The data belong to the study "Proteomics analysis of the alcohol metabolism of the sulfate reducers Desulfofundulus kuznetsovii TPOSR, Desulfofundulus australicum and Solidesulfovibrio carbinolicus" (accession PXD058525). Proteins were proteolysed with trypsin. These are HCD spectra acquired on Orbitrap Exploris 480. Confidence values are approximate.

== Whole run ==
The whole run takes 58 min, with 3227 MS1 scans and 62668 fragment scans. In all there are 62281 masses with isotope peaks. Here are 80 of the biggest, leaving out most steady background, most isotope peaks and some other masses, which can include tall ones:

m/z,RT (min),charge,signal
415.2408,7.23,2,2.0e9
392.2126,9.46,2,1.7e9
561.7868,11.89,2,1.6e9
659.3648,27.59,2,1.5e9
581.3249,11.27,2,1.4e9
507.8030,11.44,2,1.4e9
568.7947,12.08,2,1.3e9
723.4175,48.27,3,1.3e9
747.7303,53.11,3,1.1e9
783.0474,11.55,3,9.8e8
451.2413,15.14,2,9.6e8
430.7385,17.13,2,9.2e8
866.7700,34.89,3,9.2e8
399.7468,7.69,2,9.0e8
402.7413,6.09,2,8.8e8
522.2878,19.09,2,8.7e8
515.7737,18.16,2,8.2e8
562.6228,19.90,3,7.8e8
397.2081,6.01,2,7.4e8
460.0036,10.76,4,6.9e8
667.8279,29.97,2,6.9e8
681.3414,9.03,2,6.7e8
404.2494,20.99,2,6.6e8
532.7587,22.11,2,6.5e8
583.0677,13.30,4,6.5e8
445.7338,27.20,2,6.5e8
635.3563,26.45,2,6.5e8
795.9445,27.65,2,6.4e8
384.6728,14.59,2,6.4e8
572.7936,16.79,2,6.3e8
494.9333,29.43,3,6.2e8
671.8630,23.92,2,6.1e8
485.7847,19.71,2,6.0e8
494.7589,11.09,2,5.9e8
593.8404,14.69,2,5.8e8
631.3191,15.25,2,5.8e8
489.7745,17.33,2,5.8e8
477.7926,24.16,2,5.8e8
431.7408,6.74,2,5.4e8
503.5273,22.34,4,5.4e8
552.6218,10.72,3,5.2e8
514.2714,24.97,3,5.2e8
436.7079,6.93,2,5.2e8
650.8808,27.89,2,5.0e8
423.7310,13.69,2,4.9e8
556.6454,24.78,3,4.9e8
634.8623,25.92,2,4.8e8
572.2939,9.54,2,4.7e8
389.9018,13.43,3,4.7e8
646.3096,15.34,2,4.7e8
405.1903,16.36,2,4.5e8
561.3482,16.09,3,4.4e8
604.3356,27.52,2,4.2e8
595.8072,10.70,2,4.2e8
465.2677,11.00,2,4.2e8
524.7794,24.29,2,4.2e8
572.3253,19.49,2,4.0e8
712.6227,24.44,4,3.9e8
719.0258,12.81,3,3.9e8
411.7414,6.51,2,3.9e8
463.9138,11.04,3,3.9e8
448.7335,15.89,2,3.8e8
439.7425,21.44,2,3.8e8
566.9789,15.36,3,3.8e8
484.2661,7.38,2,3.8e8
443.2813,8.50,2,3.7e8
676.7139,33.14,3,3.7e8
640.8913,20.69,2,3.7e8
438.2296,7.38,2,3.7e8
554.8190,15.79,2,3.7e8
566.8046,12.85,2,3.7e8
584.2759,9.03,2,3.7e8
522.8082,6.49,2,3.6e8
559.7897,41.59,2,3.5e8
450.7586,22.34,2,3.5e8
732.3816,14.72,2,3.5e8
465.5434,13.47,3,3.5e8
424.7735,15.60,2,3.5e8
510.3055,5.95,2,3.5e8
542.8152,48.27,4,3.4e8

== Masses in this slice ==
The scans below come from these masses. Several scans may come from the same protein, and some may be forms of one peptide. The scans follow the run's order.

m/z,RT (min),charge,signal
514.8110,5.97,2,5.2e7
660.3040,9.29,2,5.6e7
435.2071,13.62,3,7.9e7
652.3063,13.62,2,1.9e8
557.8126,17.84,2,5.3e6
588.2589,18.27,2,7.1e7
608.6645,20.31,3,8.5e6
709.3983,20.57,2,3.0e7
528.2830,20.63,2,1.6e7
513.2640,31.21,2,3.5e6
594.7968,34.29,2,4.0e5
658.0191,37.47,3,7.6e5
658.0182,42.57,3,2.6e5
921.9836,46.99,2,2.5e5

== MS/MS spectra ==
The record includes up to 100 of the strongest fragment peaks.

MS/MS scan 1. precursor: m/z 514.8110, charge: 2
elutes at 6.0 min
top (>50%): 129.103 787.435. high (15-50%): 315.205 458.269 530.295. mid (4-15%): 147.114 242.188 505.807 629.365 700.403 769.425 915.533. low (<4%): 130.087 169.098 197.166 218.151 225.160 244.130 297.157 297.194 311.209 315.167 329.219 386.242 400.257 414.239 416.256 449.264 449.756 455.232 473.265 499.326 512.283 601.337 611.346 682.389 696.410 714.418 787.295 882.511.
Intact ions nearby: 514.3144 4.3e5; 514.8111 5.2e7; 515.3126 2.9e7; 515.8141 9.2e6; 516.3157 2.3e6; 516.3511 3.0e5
Interpreted peaks: y1 (147.114), y2 (218.151), y3 (315.205), y4 (416.256), y6 (530.295), y7 (629.365), y8 (700.403), y9 (787.435), y10 (915.533), y10^2 (458.269), b2 (242.188), b3 (329.219), b4 (400.257), b5 (499.326), b8 (714.418), b10 (882.511), y1-18 (129.103), y1-17 (130.087), y3-18 (297.194), y6-18 (512.283), y8-18 (682.389), y9-18 (769.425), y10-18^2 (449.264), y10-17^2 (449.756), b2-17 (225.160), b3-18 (311.209), b8-18 (696.410), precursor-18^2 (505.807), PA internal (169.098), SAVG internal (315.167), KSAV internal (386.242)
Candidate: IKSAVGGTPAK
Estimated probability: 0.99
Protein: inorganic diphosphatase (C3Y92_11915, A0A4P6HRG7, Solidesulfovibrio carbinolicus)

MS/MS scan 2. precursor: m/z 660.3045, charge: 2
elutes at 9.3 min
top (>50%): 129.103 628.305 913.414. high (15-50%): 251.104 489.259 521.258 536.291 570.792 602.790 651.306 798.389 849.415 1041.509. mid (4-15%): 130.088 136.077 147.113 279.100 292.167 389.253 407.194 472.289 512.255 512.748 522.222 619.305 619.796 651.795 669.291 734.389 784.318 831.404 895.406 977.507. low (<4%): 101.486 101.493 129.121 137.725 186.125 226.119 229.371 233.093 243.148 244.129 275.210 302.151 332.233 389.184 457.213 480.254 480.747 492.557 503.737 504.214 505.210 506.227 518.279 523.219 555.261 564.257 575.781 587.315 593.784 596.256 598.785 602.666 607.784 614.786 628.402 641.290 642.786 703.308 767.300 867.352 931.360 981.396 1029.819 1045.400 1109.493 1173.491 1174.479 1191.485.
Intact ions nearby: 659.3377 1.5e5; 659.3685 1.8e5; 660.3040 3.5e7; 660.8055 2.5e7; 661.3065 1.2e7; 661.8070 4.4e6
Interpreted peaks: y1 (147.113), y2 (275.210), y3 (332.233), y4 (389.253), y5 (536.291), y7 (798.389), y8 (913.414), y8^2 (457.213), y9 (1041.509), y9^2 (521.258), y10^2 (602.790), b2 (279.100), b3 (407.194), b4 (522.222), b5 (669.291), b6 (784.318), b7 (931.360), b9 (1045.400), b10 (1173.491), y1-18 (129.103), y1-17 (130.088), y5-64 (472.289), y6-64 (587.315), y7-64 (734.389), y8-64 (849.415), y8-18 (895.406), y9-64 (977.507), y9-64^2 (489.259), y9-18^2 (512.255), y9-17^2 (512.748), y10-64^2 (570.792), y10-18^2 (593.784), b3-18 (389.184), b4-18 (504.214), b7-64 (867.352), b9-64 (981.396), b10-64 (1109.493), a2 (251.104), precursor-64^2 (628.305), precursor-17^2 (651.795), GK internal (186.125), GGK internal (243.148), KD internal (244.129), YK internal (292.167), KDFD internal (506.227), immonium Y (136.077)
Candidate: DYKDFDM[Oxidation]GGKK
Estimated probability: 0.99
Protein: inorganic diphosphatase (C3Y92_11915, A0A4P6HRG7, Solidesulfovibrio carbinolicus)

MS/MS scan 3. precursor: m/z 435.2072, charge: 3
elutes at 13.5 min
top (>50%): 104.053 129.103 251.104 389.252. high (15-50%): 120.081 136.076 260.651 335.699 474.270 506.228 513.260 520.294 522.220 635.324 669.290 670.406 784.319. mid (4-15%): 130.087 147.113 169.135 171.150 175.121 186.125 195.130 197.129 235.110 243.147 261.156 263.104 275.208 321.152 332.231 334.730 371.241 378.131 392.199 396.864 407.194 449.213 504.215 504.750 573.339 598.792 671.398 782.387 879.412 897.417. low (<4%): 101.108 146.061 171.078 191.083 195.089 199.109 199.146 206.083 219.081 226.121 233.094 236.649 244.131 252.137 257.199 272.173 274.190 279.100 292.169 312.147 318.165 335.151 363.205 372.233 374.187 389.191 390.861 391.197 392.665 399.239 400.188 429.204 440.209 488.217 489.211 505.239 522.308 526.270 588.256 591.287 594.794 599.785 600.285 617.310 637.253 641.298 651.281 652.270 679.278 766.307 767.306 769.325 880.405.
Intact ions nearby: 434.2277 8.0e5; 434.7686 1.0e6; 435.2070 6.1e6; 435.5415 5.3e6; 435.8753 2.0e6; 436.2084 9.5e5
Against scan 2, the neutral mass is about 15.99 Da lighter. Shared peaks include that scan's b3, b4, b5, b6, y1, y2, y3 and y4. Moved by the same mass, divided by the ion's charge: scan 2's y5 to 520.294, y7 to 782.387, y8 to 897.417, y8^2 to 449.213, y9^2 to 513.260.
Interpreted peaks: y1 (147.113), y2 (275.208), y3 (332.231), y4 (389.252), y4^2 (195.130), y5 (520.294), y5^2 (260.651), y6 (635.324), y6^2 (318.165), y7 (782.387), y8 (897.417), y8^2 (449.213), y9^2 (513.260), y10^2 (594.794), y10^3 (396.864), b2 (279.100), b3 (407.194), b4 (522.220), b5 (669.290), b5^2 (335.151), b6 (784.319), b6^2 (392.665), y1-18 (129.103), y1-17 (130.087), y2-18 (257.199), y4-18 (371.241), y5-17^2 (252.137), y6-18 (617.310), y8-18 (879.412), y8-18^2 (440.209), y9-17^2 (504.750), b4-18 (504.215), b5-18 (651.281), b5-17 (652.270), b6-18 (766.307), a2 (251.104), a5 (641.298), precursor-18^3 (429.204), GK internal (186.125), DF-28 internal (235.110), GGK internal (243.147), KD internal (244.131), DF internal (263.104), YK internal (292.169), MGGK internal (374.187), DFD internal (378.131), KDF internal (391.197), KDFD internal (506.228), immonium K (101.108), immonium M (104.053), immonium F (120.081), immonium Y (136.076)
Candidate: DYKDFDMGGKK
Estimated probability: 0.99
Protein: inorganic diphosphatase (C3Y92_11915, A0A4P6HRG7, Solidesulfovibrio carbinolicus)

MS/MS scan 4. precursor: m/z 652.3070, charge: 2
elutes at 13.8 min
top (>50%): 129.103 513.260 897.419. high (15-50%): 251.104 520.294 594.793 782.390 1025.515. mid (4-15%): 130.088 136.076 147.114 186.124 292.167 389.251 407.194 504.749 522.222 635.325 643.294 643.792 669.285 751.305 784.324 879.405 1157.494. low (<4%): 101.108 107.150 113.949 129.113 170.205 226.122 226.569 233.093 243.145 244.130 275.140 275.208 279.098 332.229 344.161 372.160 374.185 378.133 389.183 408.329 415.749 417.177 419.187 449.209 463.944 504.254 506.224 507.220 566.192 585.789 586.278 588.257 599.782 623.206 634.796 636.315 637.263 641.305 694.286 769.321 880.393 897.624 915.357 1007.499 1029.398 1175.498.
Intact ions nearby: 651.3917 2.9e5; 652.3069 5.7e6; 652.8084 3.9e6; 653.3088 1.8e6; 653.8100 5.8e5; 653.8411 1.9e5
Same neutral mass as scan 3, in a different charge state and at about the same time. Shared peaks include that scan's y4, y5, y6, y7, y8, y8^2, y9^2 and y10^2.
Interpreted peaks: y1 (147.114), y2 (275.208), y3 (332.229), y4 (389.251), y5 (520.294), y6 (635.325), y7 (782.390), y8 (897.419), y8^2 (449.209), y9 (1025.515), y9^2 (513.260), y10^2 (594.793), b2 (279.098), b3 (407.194), b4 (522.222), b5 (669.285), b6 (784.324), b7 (915.357), b9 (1029.398), b10 (1157.494), y1-18 (129.103), y1-17 (130.088), y8-18 (879.405), y8-17 (880.393), y9-18 (1007.499), y9-18^2 (504.254), y9-17^2 (504.749), y10-18^2 (585.789), y10-17^2 (586.278), b3-18 (389.183), a2 (251.104), precursor-18^2 (643.294), precursor-17^2 (643.792), GK internal (186.124), GGK internal (243.145), KD internal (244.130), YK internal (292.167), MGGK internal (374.185), DFD internal (378.133), KDFD internal (506.224), immonium K (101.108), immonium Y (136.076)
Candidate: DYKDFDMGGKK
Estimated probability: 0.99
Protein: inorganic diphosphatase (C3Y92_11915, A0A4P6HRG7, Solidesulfovibrio carbinolicus)

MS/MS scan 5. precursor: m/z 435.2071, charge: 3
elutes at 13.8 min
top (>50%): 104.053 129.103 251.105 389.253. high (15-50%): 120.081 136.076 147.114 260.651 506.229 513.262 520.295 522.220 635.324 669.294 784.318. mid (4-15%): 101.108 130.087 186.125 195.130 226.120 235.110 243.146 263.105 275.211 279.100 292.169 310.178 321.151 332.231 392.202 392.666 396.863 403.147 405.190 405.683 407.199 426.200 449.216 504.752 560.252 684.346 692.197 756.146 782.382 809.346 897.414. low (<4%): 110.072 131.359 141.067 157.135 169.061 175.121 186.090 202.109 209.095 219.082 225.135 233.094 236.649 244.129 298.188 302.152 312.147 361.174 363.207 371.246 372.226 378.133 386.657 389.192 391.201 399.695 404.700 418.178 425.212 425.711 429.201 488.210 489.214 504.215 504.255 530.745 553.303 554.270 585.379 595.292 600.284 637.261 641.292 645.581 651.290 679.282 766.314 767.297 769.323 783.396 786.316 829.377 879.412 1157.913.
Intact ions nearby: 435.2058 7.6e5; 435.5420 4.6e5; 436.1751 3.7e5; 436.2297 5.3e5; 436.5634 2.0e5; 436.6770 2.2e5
The same neutral mass as scan 4, at another charge and at about the same time. Shared peaks include scan 4's y3, y4, y5, y6, y7, y8, y8^2 and y9^2.
Interpreted peaks: y1 (147.114), y2 (275.211), y3 (332.231), y4 (389.253), y4^2 (195.130), y5 (520.295), y5^2 (260.651), y6 (635.324), y7 (782.382), y8 (897.414), y8^2 (449.216), y9^2 (513.262), y10^3 (396.863), b2 (279.100), b3 (407.199), b4 (522.220), b5 (669.294), b6 (784.318), b6^2 (392.666), y1-18 (129.103), y1-17 (130.087), y4-18 (371.246), y4-17 (372.226), y8-18 (879.412), y9-18^2 (504.255), y9-17^2 (504.752), b3-18 (389.192), b4-18 (504.215), b5-18 (651.290), b6-18 (766.314), b6-17 (767.297), a2 (251.105), precursor-18^3 (429.201), GK internal (186.125), DF-28 internal (235.110), GGK internal (243.146), KD internal (244.129), DF internal (263.105), YK internal (292.169), DFD internal (378.133), KDF internal (391.201), KDFD internal (506.229), immonium K (101.108), immonium M (104.053), immonium F (120.081), immonium Y (136.076)
Candidate: DYKDFDMGGKK
Estimated probability: 0.99
Protein: inorganic diphosphatase (C3Y92_11915, A0A4P6HRG7, Solidesulfovibrio carbinolicus)

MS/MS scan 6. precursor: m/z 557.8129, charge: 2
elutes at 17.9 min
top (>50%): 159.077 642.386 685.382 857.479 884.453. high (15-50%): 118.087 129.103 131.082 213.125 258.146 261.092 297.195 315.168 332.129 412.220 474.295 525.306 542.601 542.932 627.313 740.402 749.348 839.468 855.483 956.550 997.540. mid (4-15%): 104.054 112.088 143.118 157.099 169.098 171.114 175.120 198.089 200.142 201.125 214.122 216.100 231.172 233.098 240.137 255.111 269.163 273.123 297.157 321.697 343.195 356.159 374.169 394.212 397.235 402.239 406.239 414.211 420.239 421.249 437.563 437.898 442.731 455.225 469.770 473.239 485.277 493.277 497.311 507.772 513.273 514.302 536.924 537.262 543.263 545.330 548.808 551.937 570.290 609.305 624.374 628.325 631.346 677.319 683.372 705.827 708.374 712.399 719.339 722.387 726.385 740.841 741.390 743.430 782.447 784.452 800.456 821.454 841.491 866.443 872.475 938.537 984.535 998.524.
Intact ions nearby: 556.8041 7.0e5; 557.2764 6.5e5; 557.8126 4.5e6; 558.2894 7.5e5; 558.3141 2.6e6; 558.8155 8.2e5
Interpreted peaks: y1 (118.087), y2 (231.172), y4 (474.295), y5 (545.330), y6 (642.386), y6^2 (321.697), y7 (743.430), y8 (800.456), y9 (857.479), y10 (956.550), y11^2 (514.302), b2 (159.077), b3 (258.146), b4 (315.168), b6 (473.239), b7 (570.290), b10 (884.453), b10^2 (442.731), b11 (997.540), y6-18 (624.374), y8-18 (782.447), y9-18 (839.468), y9-18^2 (420.239), y10-18 (938.537), y10-18^2 (469.770), b3-18 (240.137), b4-18 (297.157), b6-18 (455.225), b10-18 (866.443), a2 (131.082), precursor-18^2 (548.808), VG-28 internal (129.103), AV-28 internal (143.118), VG internal (157.099), PA internal (169.098), AV internal (171.114), GGT-18 internal (198.089), AK internal (200.142), GGT internal (216.100), PAK internal (297.195), PAKD internal (412.220), PAKDL internal (525.306)
Candidate: SAVGGTPAKDLV
Estimated probability: 0.99
Protein: inorganic diphosphatase (C3Y92_11915, A0A4P6HRG7, Solidesulfovibrio carbinolicus)

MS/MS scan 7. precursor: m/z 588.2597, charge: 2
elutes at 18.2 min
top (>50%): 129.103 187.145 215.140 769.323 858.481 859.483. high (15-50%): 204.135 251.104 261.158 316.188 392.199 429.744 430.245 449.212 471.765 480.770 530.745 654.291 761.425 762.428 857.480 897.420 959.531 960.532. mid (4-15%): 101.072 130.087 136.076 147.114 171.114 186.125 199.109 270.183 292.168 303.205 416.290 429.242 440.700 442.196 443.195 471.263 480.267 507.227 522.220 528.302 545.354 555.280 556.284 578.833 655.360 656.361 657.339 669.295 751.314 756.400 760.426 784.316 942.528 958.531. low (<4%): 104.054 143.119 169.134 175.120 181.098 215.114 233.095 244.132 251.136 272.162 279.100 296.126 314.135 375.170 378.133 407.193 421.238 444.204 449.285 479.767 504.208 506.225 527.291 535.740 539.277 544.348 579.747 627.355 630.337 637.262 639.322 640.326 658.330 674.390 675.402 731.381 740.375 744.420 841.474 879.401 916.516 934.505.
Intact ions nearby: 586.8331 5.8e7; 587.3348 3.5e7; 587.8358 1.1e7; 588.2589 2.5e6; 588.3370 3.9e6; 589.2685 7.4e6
Relative to scan 4, the neutral mass is about 128.09 Da lighter. Recurring here: scan 4's b2, b3, b4, b5, b6 and y1. Shifted by that mass: that scan's y3 to 204.135 (y2 here), y4 to 261.158 (y3 here), y5 to 392.199 (y4 here), y6 to 507.227 (y5 here), y7 to 654.291 (y6 here).
Interpreted peaks: y1 (147.114), y2 (204.135), y3 (261.158), y4 (392.199), y5 (507.227), y6 (654.291), y7 (769.323), y8 (897.420), y8^2 (449.212), y9^2 (530.745), b2 (279.100), b3 (407.193), b4 (522.220), b5 (669.295), b6 (784.316), y1-18 (129.103), y1-17 (130.087), y2-18 (186.125), y3-17 (244.132), y4-17 (375.170), y7-18 (751.314), y8-18 (879.401), y8-17^2 (440.700), b4-18 (504.208), a2 (251.104), precursor-17^2 (579.747), DFD internal (378.133), KDFD internal (506.225), immonium M (104.054), immonium Y (136.076)
Candidate: DYKDFDMGGK
Estimated probability: 0.99
Protein: inorganic diphosphatase (C3Y92_11915, A0A4P6HRG7, Solidesulfovibrio carbinolicus)
Probable second peptide in the scan: TLTPSEQLVGK/2 at m/z 586.83, with b2 (215.140), y3 (303.205), b3 (316.188), y4 (416.290), y5 (544.348), y7 (760.426), y8 (857.480), y9 (958.531)

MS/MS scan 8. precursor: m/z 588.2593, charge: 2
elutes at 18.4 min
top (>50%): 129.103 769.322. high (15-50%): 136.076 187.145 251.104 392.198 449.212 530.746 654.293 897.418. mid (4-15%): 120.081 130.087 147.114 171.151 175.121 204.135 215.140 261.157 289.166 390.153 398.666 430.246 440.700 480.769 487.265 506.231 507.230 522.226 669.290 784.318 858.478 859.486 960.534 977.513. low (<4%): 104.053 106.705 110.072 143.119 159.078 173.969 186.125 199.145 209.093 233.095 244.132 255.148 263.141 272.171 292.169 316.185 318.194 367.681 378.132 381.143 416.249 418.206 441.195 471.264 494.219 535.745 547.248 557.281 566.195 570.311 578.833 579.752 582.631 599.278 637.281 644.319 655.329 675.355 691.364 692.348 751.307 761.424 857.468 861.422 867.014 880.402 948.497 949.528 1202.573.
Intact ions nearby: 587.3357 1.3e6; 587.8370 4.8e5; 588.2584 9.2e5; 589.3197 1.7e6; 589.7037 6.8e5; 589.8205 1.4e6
The same precursor as scan 7 and at about the same time. Recurring here: that scan's y3, y4, y5, y6, y7, y8, y8^2 and y9^2.
Interpreted peaks: y1 (147.114), y2 (204.135), y3 (261.157), y4 (392.198), y5 (507.230), y6 (654.293), y7 (769.322), y8 (897.418), y8^2 (449.212), y9^2 (530.746), b4 (522.226), b5 (669.290), b6 (784.318), y1-18 (129.103), y1-17 (130.087), y2-18 (186.125), y3-17 (244.132), y7-18 (751.307), y8-17^2 (440.700), a2 (251.104), YK internal (292.169), DFD internal (378.132), KDFD internal (506.231), immonium M (104.053), immonium F (120.081), immonium Y (136.076)
Candidate: DYKDFDMGGK
Estimated probability: 0.99
Protein: inorganic diphosphatase (C3Y92_11915, A0A4P6HRG7, Solidesulfovibrio carbinolicus)

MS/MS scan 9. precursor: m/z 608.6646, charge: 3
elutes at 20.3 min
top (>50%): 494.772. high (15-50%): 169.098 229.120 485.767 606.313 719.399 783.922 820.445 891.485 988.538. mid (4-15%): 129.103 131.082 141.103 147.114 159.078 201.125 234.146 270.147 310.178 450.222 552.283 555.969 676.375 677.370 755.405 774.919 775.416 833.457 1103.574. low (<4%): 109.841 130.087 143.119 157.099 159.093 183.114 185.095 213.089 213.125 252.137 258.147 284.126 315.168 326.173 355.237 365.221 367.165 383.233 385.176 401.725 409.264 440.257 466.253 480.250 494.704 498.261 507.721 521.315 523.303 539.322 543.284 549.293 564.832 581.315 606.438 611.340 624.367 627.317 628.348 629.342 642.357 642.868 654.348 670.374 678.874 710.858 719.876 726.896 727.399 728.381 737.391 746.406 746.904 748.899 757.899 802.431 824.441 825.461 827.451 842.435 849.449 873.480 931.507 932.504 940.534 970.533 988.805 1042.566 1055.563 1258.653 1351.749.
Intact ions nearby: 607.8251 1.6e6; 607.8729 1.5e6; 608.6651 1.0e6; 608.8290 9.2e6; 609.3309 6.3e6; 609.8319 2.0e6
Compared with scan 6, this peptide measures about 709.36 Da heavier. Recurring here: that scan's b2, b3 and b4. Shifted by that mass, divided by the ion's charge: that scan's y1 to 827.451 (y6 here), y2 to 940.534 (y7 here), y6 to 1351.749 (y11 here), y6^2 to 676.375 (y11^2 here).
Interpreted peaks: y1 (147.114), y2 (310.178), y4 (581.315), y5 (728.381), y6 (827.451), y7 (940.534), y8 (1055.563), y11 (1351.749), y11^2 (676.375), y12^2 (726.896), y13^2 (755.405), y14^2 (783.922), y15^2 (833.457), y15^3 (555.969), b2 (159.078), b3 (258.147), b4 (315.168), b15^2 (757.899), y1-18 (129.103), y1-17 (130.087), y13-18^2 (746.406), y13-17^2 (746.904), y14-18^2 (774.919), y14-17^2 (775.416), y15-18^2 (824.441), b7-18 (552.283), b15-18^2 (748.899), a2 (131.082), TPA-18 internal (252.137), TPA internal (270.147), y12^2 M+1 (727.399)
Candidate: SAVGGTPAKDLVFRDYK
Estimated probability: 0.99
Protein: inorganic diphosphatase (C3Y92_11915, A0A4P6HRG7, Solidesulfovibrio carbinolicus)
Probable second peptide in the scan: IDPATLGVSESK/2 at m/z 608.83, with b2 (229.120), y2 (234.146), b3 (326.173), y4 (450.222), b5 (498.261), y5 (549.293), y6 (606.313), b6 (611.340), y7 (719.399), y8 (820.445), y9 (891.485), y10 (988.538)

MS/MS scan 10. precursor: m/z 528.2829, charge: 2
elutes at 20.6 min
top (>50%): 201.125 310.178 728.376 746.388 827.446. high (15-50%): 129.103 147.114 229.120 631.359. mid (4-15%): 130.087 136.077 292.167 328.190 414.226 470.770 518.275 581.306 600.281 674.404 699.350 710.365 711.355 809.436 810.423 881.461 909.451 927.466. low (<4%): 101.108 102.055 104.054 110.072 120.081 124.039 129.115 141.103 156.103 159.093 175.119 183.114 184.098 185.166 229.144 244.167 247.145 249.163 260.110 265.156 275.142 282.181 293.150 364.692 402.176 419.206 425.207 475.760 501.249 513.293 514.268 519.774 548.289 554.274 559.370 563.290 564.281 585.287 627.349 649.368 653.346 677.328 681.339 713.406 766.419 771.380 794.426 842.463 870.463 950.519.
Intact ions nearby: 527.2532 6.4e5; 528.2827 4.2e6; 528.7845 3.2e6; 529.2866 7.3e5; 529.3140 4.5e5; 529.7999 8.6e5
Against scan 9, this peptide measures about 768.42 Da lighter. The peaks in common include scan 9's y1, y2, y4, y5 and y6.
Interpreted peaks: y1 (147.114), y2 (310.178), y3 (425.207), y4 (581.306), y5 (728.376), y5^2 (364.692), y6 (827.446), y6^2 (414.226), y7^2 (470.770), b2 (229.120), b3 (328.190), b5 (631.359), b6 (746.388), b7 (909.451), y1-18 (129.103), y1-17 (130.087), y2-18 (292.167), y2-17 (293.150), y4-17 (564.281), y5-18 (710.365), y5-17 (711.355), y6-18 (809.436), y6-17 (810.423), a2 (201.125), a7 (881.461), precursor-17^2 (519.774), VF internal (247.145), FRD internal (419.206), VFRD internal (518.275), immonium K (101.108), immonium F (120.081), immonium R (129.115), immonium Y (136.077)
Candidate: DLVFRDYK
Estimated probability: 0.99
Protein: inorganic diphosphatase (C3Y92_11915, A0A4P6HRG7, Solidesulfovibrio carbinolicus)

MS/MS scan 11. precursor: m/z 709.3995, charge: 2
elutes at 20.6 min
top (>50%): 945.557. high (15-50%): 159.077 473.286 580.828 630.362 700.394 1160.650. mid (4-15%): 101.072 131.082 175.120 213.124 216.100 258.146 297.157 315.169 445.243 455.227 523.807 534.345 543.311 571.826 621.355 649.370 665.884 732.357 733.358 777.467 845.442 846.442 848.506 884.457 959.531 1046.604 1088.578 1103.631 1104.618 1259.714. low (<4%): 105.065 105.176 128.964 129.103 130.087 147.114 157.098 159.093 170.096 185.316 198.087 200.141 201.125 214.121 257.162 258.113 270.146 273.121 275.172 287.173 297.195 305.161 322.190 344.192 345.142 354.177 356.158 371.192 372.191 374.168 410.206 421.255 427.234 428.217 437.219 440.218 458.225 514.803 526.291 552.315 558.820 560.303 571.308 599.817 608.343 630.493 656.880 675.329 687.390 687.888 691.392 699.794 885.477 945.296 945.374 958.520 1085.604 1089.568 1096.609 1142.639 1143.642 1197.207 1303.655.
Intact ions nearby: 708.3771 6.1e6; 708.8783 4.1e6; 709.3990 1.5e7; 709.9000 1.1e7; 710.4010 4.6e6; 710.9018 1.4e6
Relative to scan 6, this peptide measures about 303.17 Da heavier. Shared peaks include that scan's b2, b3, b4 and b10. Moved by the same mass: that scan's y1 to 421.255 (y3 here), y2 to 534.345 (y4 here), y4 to 777.467 (y6 here), y5 to 848.506 (y7 here), y6 to 945.557 (y8 here).
Interpreted peaks: y1 (175.120), y2 (322.190), y3 (421.255), y4 (534.345), y5 (649.370), y6 (777.467), y7 (848.506), y8 (945.557), y8^2 (473.286), y9 (1046.604), y9^2 (523.807), y10 (1103.631), y10^2 (552.315), y11 (1160.650), y11^2 (580.828), y12 (1259.714), y12^2 (630.362), y13^2 (665.884), b2 (159.077), b3 (258.146), b4 (315.169), b5 (372.191), b10 (884.457), b12 (1096.609), y2-17 (305.161), y9-18^2 (514.803), y10-18 (1085.604), y10-18^2 (543.311), y11-18 (1142.639), y11-18^2 (571.826), y12-18^2 (621.355), y13-18^2 (656.880), b4-18 (297.157), b5-18 (354.177), b6-18 (455.227), a2 (131.082), a4 (287.173), a5 (344.192), precursor-18^2 (700.394), VG-28 internal (129.103), VG internal (157.098), GGT-18 internal (198.087), AK internal (200.141), VGG internal (214.121), GGT internal (216.100), TPA internal (270.146), PAK internal (297.195), y11-18 M+1 (1143.642)
Candidate: SAVGGTPAKDLVFR
Estimated probability: 0.99
Protein: inorganic diphosphatase (C3Y92_11915, A0A4P6HRG7, Solidesulfovibrio carbinolicus)
Probable second peptide in the scan: LSQELLGDGEVQK/2 at m/z 708.37, with y1 (147.114), b2 (201.125), y2 (275.172), b4 (458.225), b5 (571.308), y7 (732.357), y8 (845.442), y9 (958.520)

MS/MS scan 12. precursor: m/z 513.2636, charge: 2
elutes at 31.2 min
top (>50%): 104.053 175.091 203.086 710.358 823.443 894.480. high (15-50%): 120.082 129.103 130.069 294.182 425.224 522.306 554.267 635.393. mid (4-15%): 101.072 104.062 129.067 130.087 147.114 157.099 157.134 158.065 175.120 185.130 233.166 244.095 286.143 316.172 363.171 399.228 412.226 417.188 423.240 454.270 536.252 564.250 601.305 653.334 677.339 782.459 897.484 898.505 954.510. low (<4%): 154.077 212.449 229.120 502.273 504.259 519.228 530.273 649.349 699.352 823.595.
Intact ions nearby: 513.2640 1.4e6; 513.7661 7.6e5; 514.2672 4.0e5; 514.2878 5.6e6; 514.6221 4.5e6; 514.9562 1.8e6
Interpreted peaks: y1 (147.114), y2 (294.182), y3 (425.224), y4 (554.267), y5 (653.334), y6 (710.358), y7 (823.443), y7^2 (412.226), y8 (894.480), b2 (203.086), b3 (316.172), b6 (601.305), y1-18 (129.103), y1-17 (130.087), y4-18 (536.252), a2 (175.091), precursor-18^2 (504.259), GV internal (157.099), AL-28 internal (157.134), AL internal (185.130), VE internal (229.120), GVE internal (286.143), LGVE internal (399.228), immonium M (104.053), immonium F (120.082)
Candidate: MALGVEMFK
Estimated probability: 0.99
Protein: inorganic diphosphatase (C3Y92_11915, A0A4P6HRG7, Solidesulfovibrio carbinolicus)

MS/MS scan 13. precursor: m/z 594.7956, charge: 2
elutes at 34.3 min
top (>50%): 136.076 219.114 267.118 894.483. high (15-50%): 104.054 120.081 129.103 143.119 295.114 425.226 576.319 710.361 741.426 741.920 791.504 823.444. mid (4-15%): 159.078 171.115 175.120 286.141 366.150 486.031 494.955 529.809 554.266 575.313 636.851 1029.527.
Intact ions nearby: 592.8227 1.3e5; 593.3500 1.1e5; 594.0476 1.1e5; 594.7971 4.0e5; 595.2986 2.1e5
Relative to scan 12, the neutral mass is about 163.06 Da heavier. Recurring here: that scan's y3, y4, y6, y7 and y8. Shifted by that mass: scan 12's b2 to 366.150 (b3 here).
Interpreted peaks: y3 (425.226), y4 (554.266), y6 (710.361), y7 (823.444), y8 (894.483), b2 (295.114), b3 (366.150), y1-18 (129.103), a2 (267.118), LG-28 internal (143.119), LG internal (171.115), GVE internal (286.141), immonium M (104.054), immonium F (120.081), immonium Y (136.076)
Candidate: YMALGVEMFK
Estimated probability: 0.99
Protein: inorganic diphosphatase (C3Y92_11915, A0A4P6HRG7, Solidesulfovibrio carbinolicus)

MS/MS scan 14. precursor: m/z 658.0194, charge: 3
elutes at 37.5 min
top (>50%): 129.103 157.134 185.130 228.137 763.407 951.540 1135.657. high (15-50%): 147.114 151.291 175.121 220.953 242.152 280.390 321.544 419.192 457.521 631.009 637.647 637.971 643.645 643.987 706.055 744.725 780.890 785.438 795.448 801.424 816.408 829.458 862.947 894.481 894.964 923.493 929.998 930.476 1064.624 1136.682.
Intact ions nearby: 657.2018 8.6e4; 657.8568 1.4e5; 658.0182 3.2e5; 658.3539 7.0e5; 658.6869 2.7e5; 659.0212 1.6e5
Interpreted peaks: y1 (147.114), y6 (795.448), y8 (951.540), y9 (1064.624), y10 (1135.657), b2 (185.130), b3 (242.152), y1-18 (129.103), a2 (157.134), AGV internal (228.137)
Candidate: IAGVADYM[Oxidation]ALGVEMFKIK
Estimated probability: 0.99
Protein: inorganic diphosphatase (C3Y92_11915, A0A4P6HRG7, Solidesulfovibrio carbinolicus)

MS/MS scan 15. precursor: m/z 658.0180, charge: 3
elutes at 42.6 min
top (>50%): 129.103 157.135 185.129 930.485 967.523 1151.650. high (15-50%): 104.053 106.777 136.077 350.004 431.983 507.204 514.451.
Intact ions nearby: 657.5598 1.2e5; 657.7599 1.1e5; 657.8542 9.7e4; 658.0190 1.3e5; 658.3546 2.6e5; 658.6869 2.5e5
Interpreted peaks: y8 (967.523), y10 (1151.650), b2 (185.129), y1-18 (129.103), a2 (157.135), immonium M (104.053), immonium Y (136.077)
Candidate: IAGVADYMALGVEM[Oxidation]FKIK
Estimated probability: 0.60
Protein: inorganic diphosphatase (C3Y92_11915, A0A4P6HRG7, Solidesulfovibrio carbinolicus), if the peptide is right

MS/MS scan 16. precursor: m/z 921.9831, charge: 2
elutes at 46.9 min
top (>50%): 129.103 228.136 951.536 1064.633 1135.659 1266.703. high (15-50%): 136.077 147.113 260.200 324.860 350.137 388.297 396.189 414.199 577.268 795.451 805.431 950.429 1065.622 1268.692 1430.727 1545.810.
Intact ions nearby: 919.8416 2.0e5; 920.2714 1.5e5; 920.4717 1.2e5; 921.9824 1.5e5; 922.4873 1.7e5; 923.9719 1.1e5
Against scan 14, this peptide measures about 129.08 Da lighter. Shared peaks include scan 14's y1, y6, y8, y9 and y10.
Interpreted peaks: y1 (147.113), y2 (260.200), y3 (388.297), y6 (795.451), y8 (951.536), y9 (1064.633), y10 (1135.659), y11 (1266.703), b3 (228.136), b5 (414.199), b6 (577.268), y1-18 (129.103), b5-18 (396.189), ADY internal (350.137), immonium Y (136.077)
Candidate: AGVADYMALGVEMFKIK
Estimated probability: 0.99
Protein: inorganic diphosphatase (C3Y92_11915, A0A4P6HRG7, Solidesulfovibrio carbinolicus)

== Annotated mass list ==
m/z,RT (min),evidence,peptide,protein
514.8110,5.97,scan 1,IKSAVGGTPAK,inorganic diphosphatase (A0A4P6HRG7)
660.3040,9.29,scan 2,DYKDFDM[Oxidation]GGKK,inorganic diphosphatase (A0A4P6HRG7)
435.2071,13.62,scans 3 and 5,DYKDFDMGGKK,inorganic diphosphatase (A0A4P6HRG7)
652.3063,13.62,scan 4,DYKDFDMGGKK,inorganic diphosphatase (A0A4P6HRG7)
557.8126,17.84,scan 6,SAVGGTPAKDLV,inorganic diphosphatase (A0A4P6HRG7)
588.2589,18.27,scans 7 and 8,DYKDFDMGGK,inorganic diphosphatase (A0A4P6HRG7)
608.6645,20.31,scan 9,SAVGGTPAKDLVFRDYK,inorganic diphosphatase (A0A4P6HRG7)
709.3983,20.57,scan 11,SAVGGTPAKDLVFR,inorganic diphosphatase (A0A4P6HRG7)
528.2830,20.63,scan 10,DLVFRDYK,inorganic diphosphatase (A0A4P6HRG7)
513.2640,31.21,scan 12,MALGVEMFK,inorganic diphosphatase (A0A4P6HRG7)
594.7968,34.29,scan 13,YMALGVEMFK,inorganic diphosphatase (A0A4P6HRG7)
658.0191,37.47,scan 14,IAGVADYM[Oxidation]ALGVEMFKIK,inorganic diphosphatase (A0A4P6HRG7)
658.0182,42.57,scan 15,IAGVADYMALGVEM[Oxidation]FKIK (uncertain),"inorganic diphosphatase (A0A4P6HRG7), if the peptide is right"
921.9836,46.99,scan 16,AGVADYMALGVEMFKIK,inorganic diphosphatase (A0A4P6HRG7)

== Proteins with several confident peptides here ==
- Scans 1, 2, 3, 4, 5, 6, 7, 8, 9, 10, 11, 12, 13, 14 and 16: 11 peptides of inorganic diphosphatase (C3Y92_11915, A0A4P6HRG7, Solidesulfovibrio carbinolicus). These scans cover residues 170-212 of its 306 residues. Scan 15 may belong here too.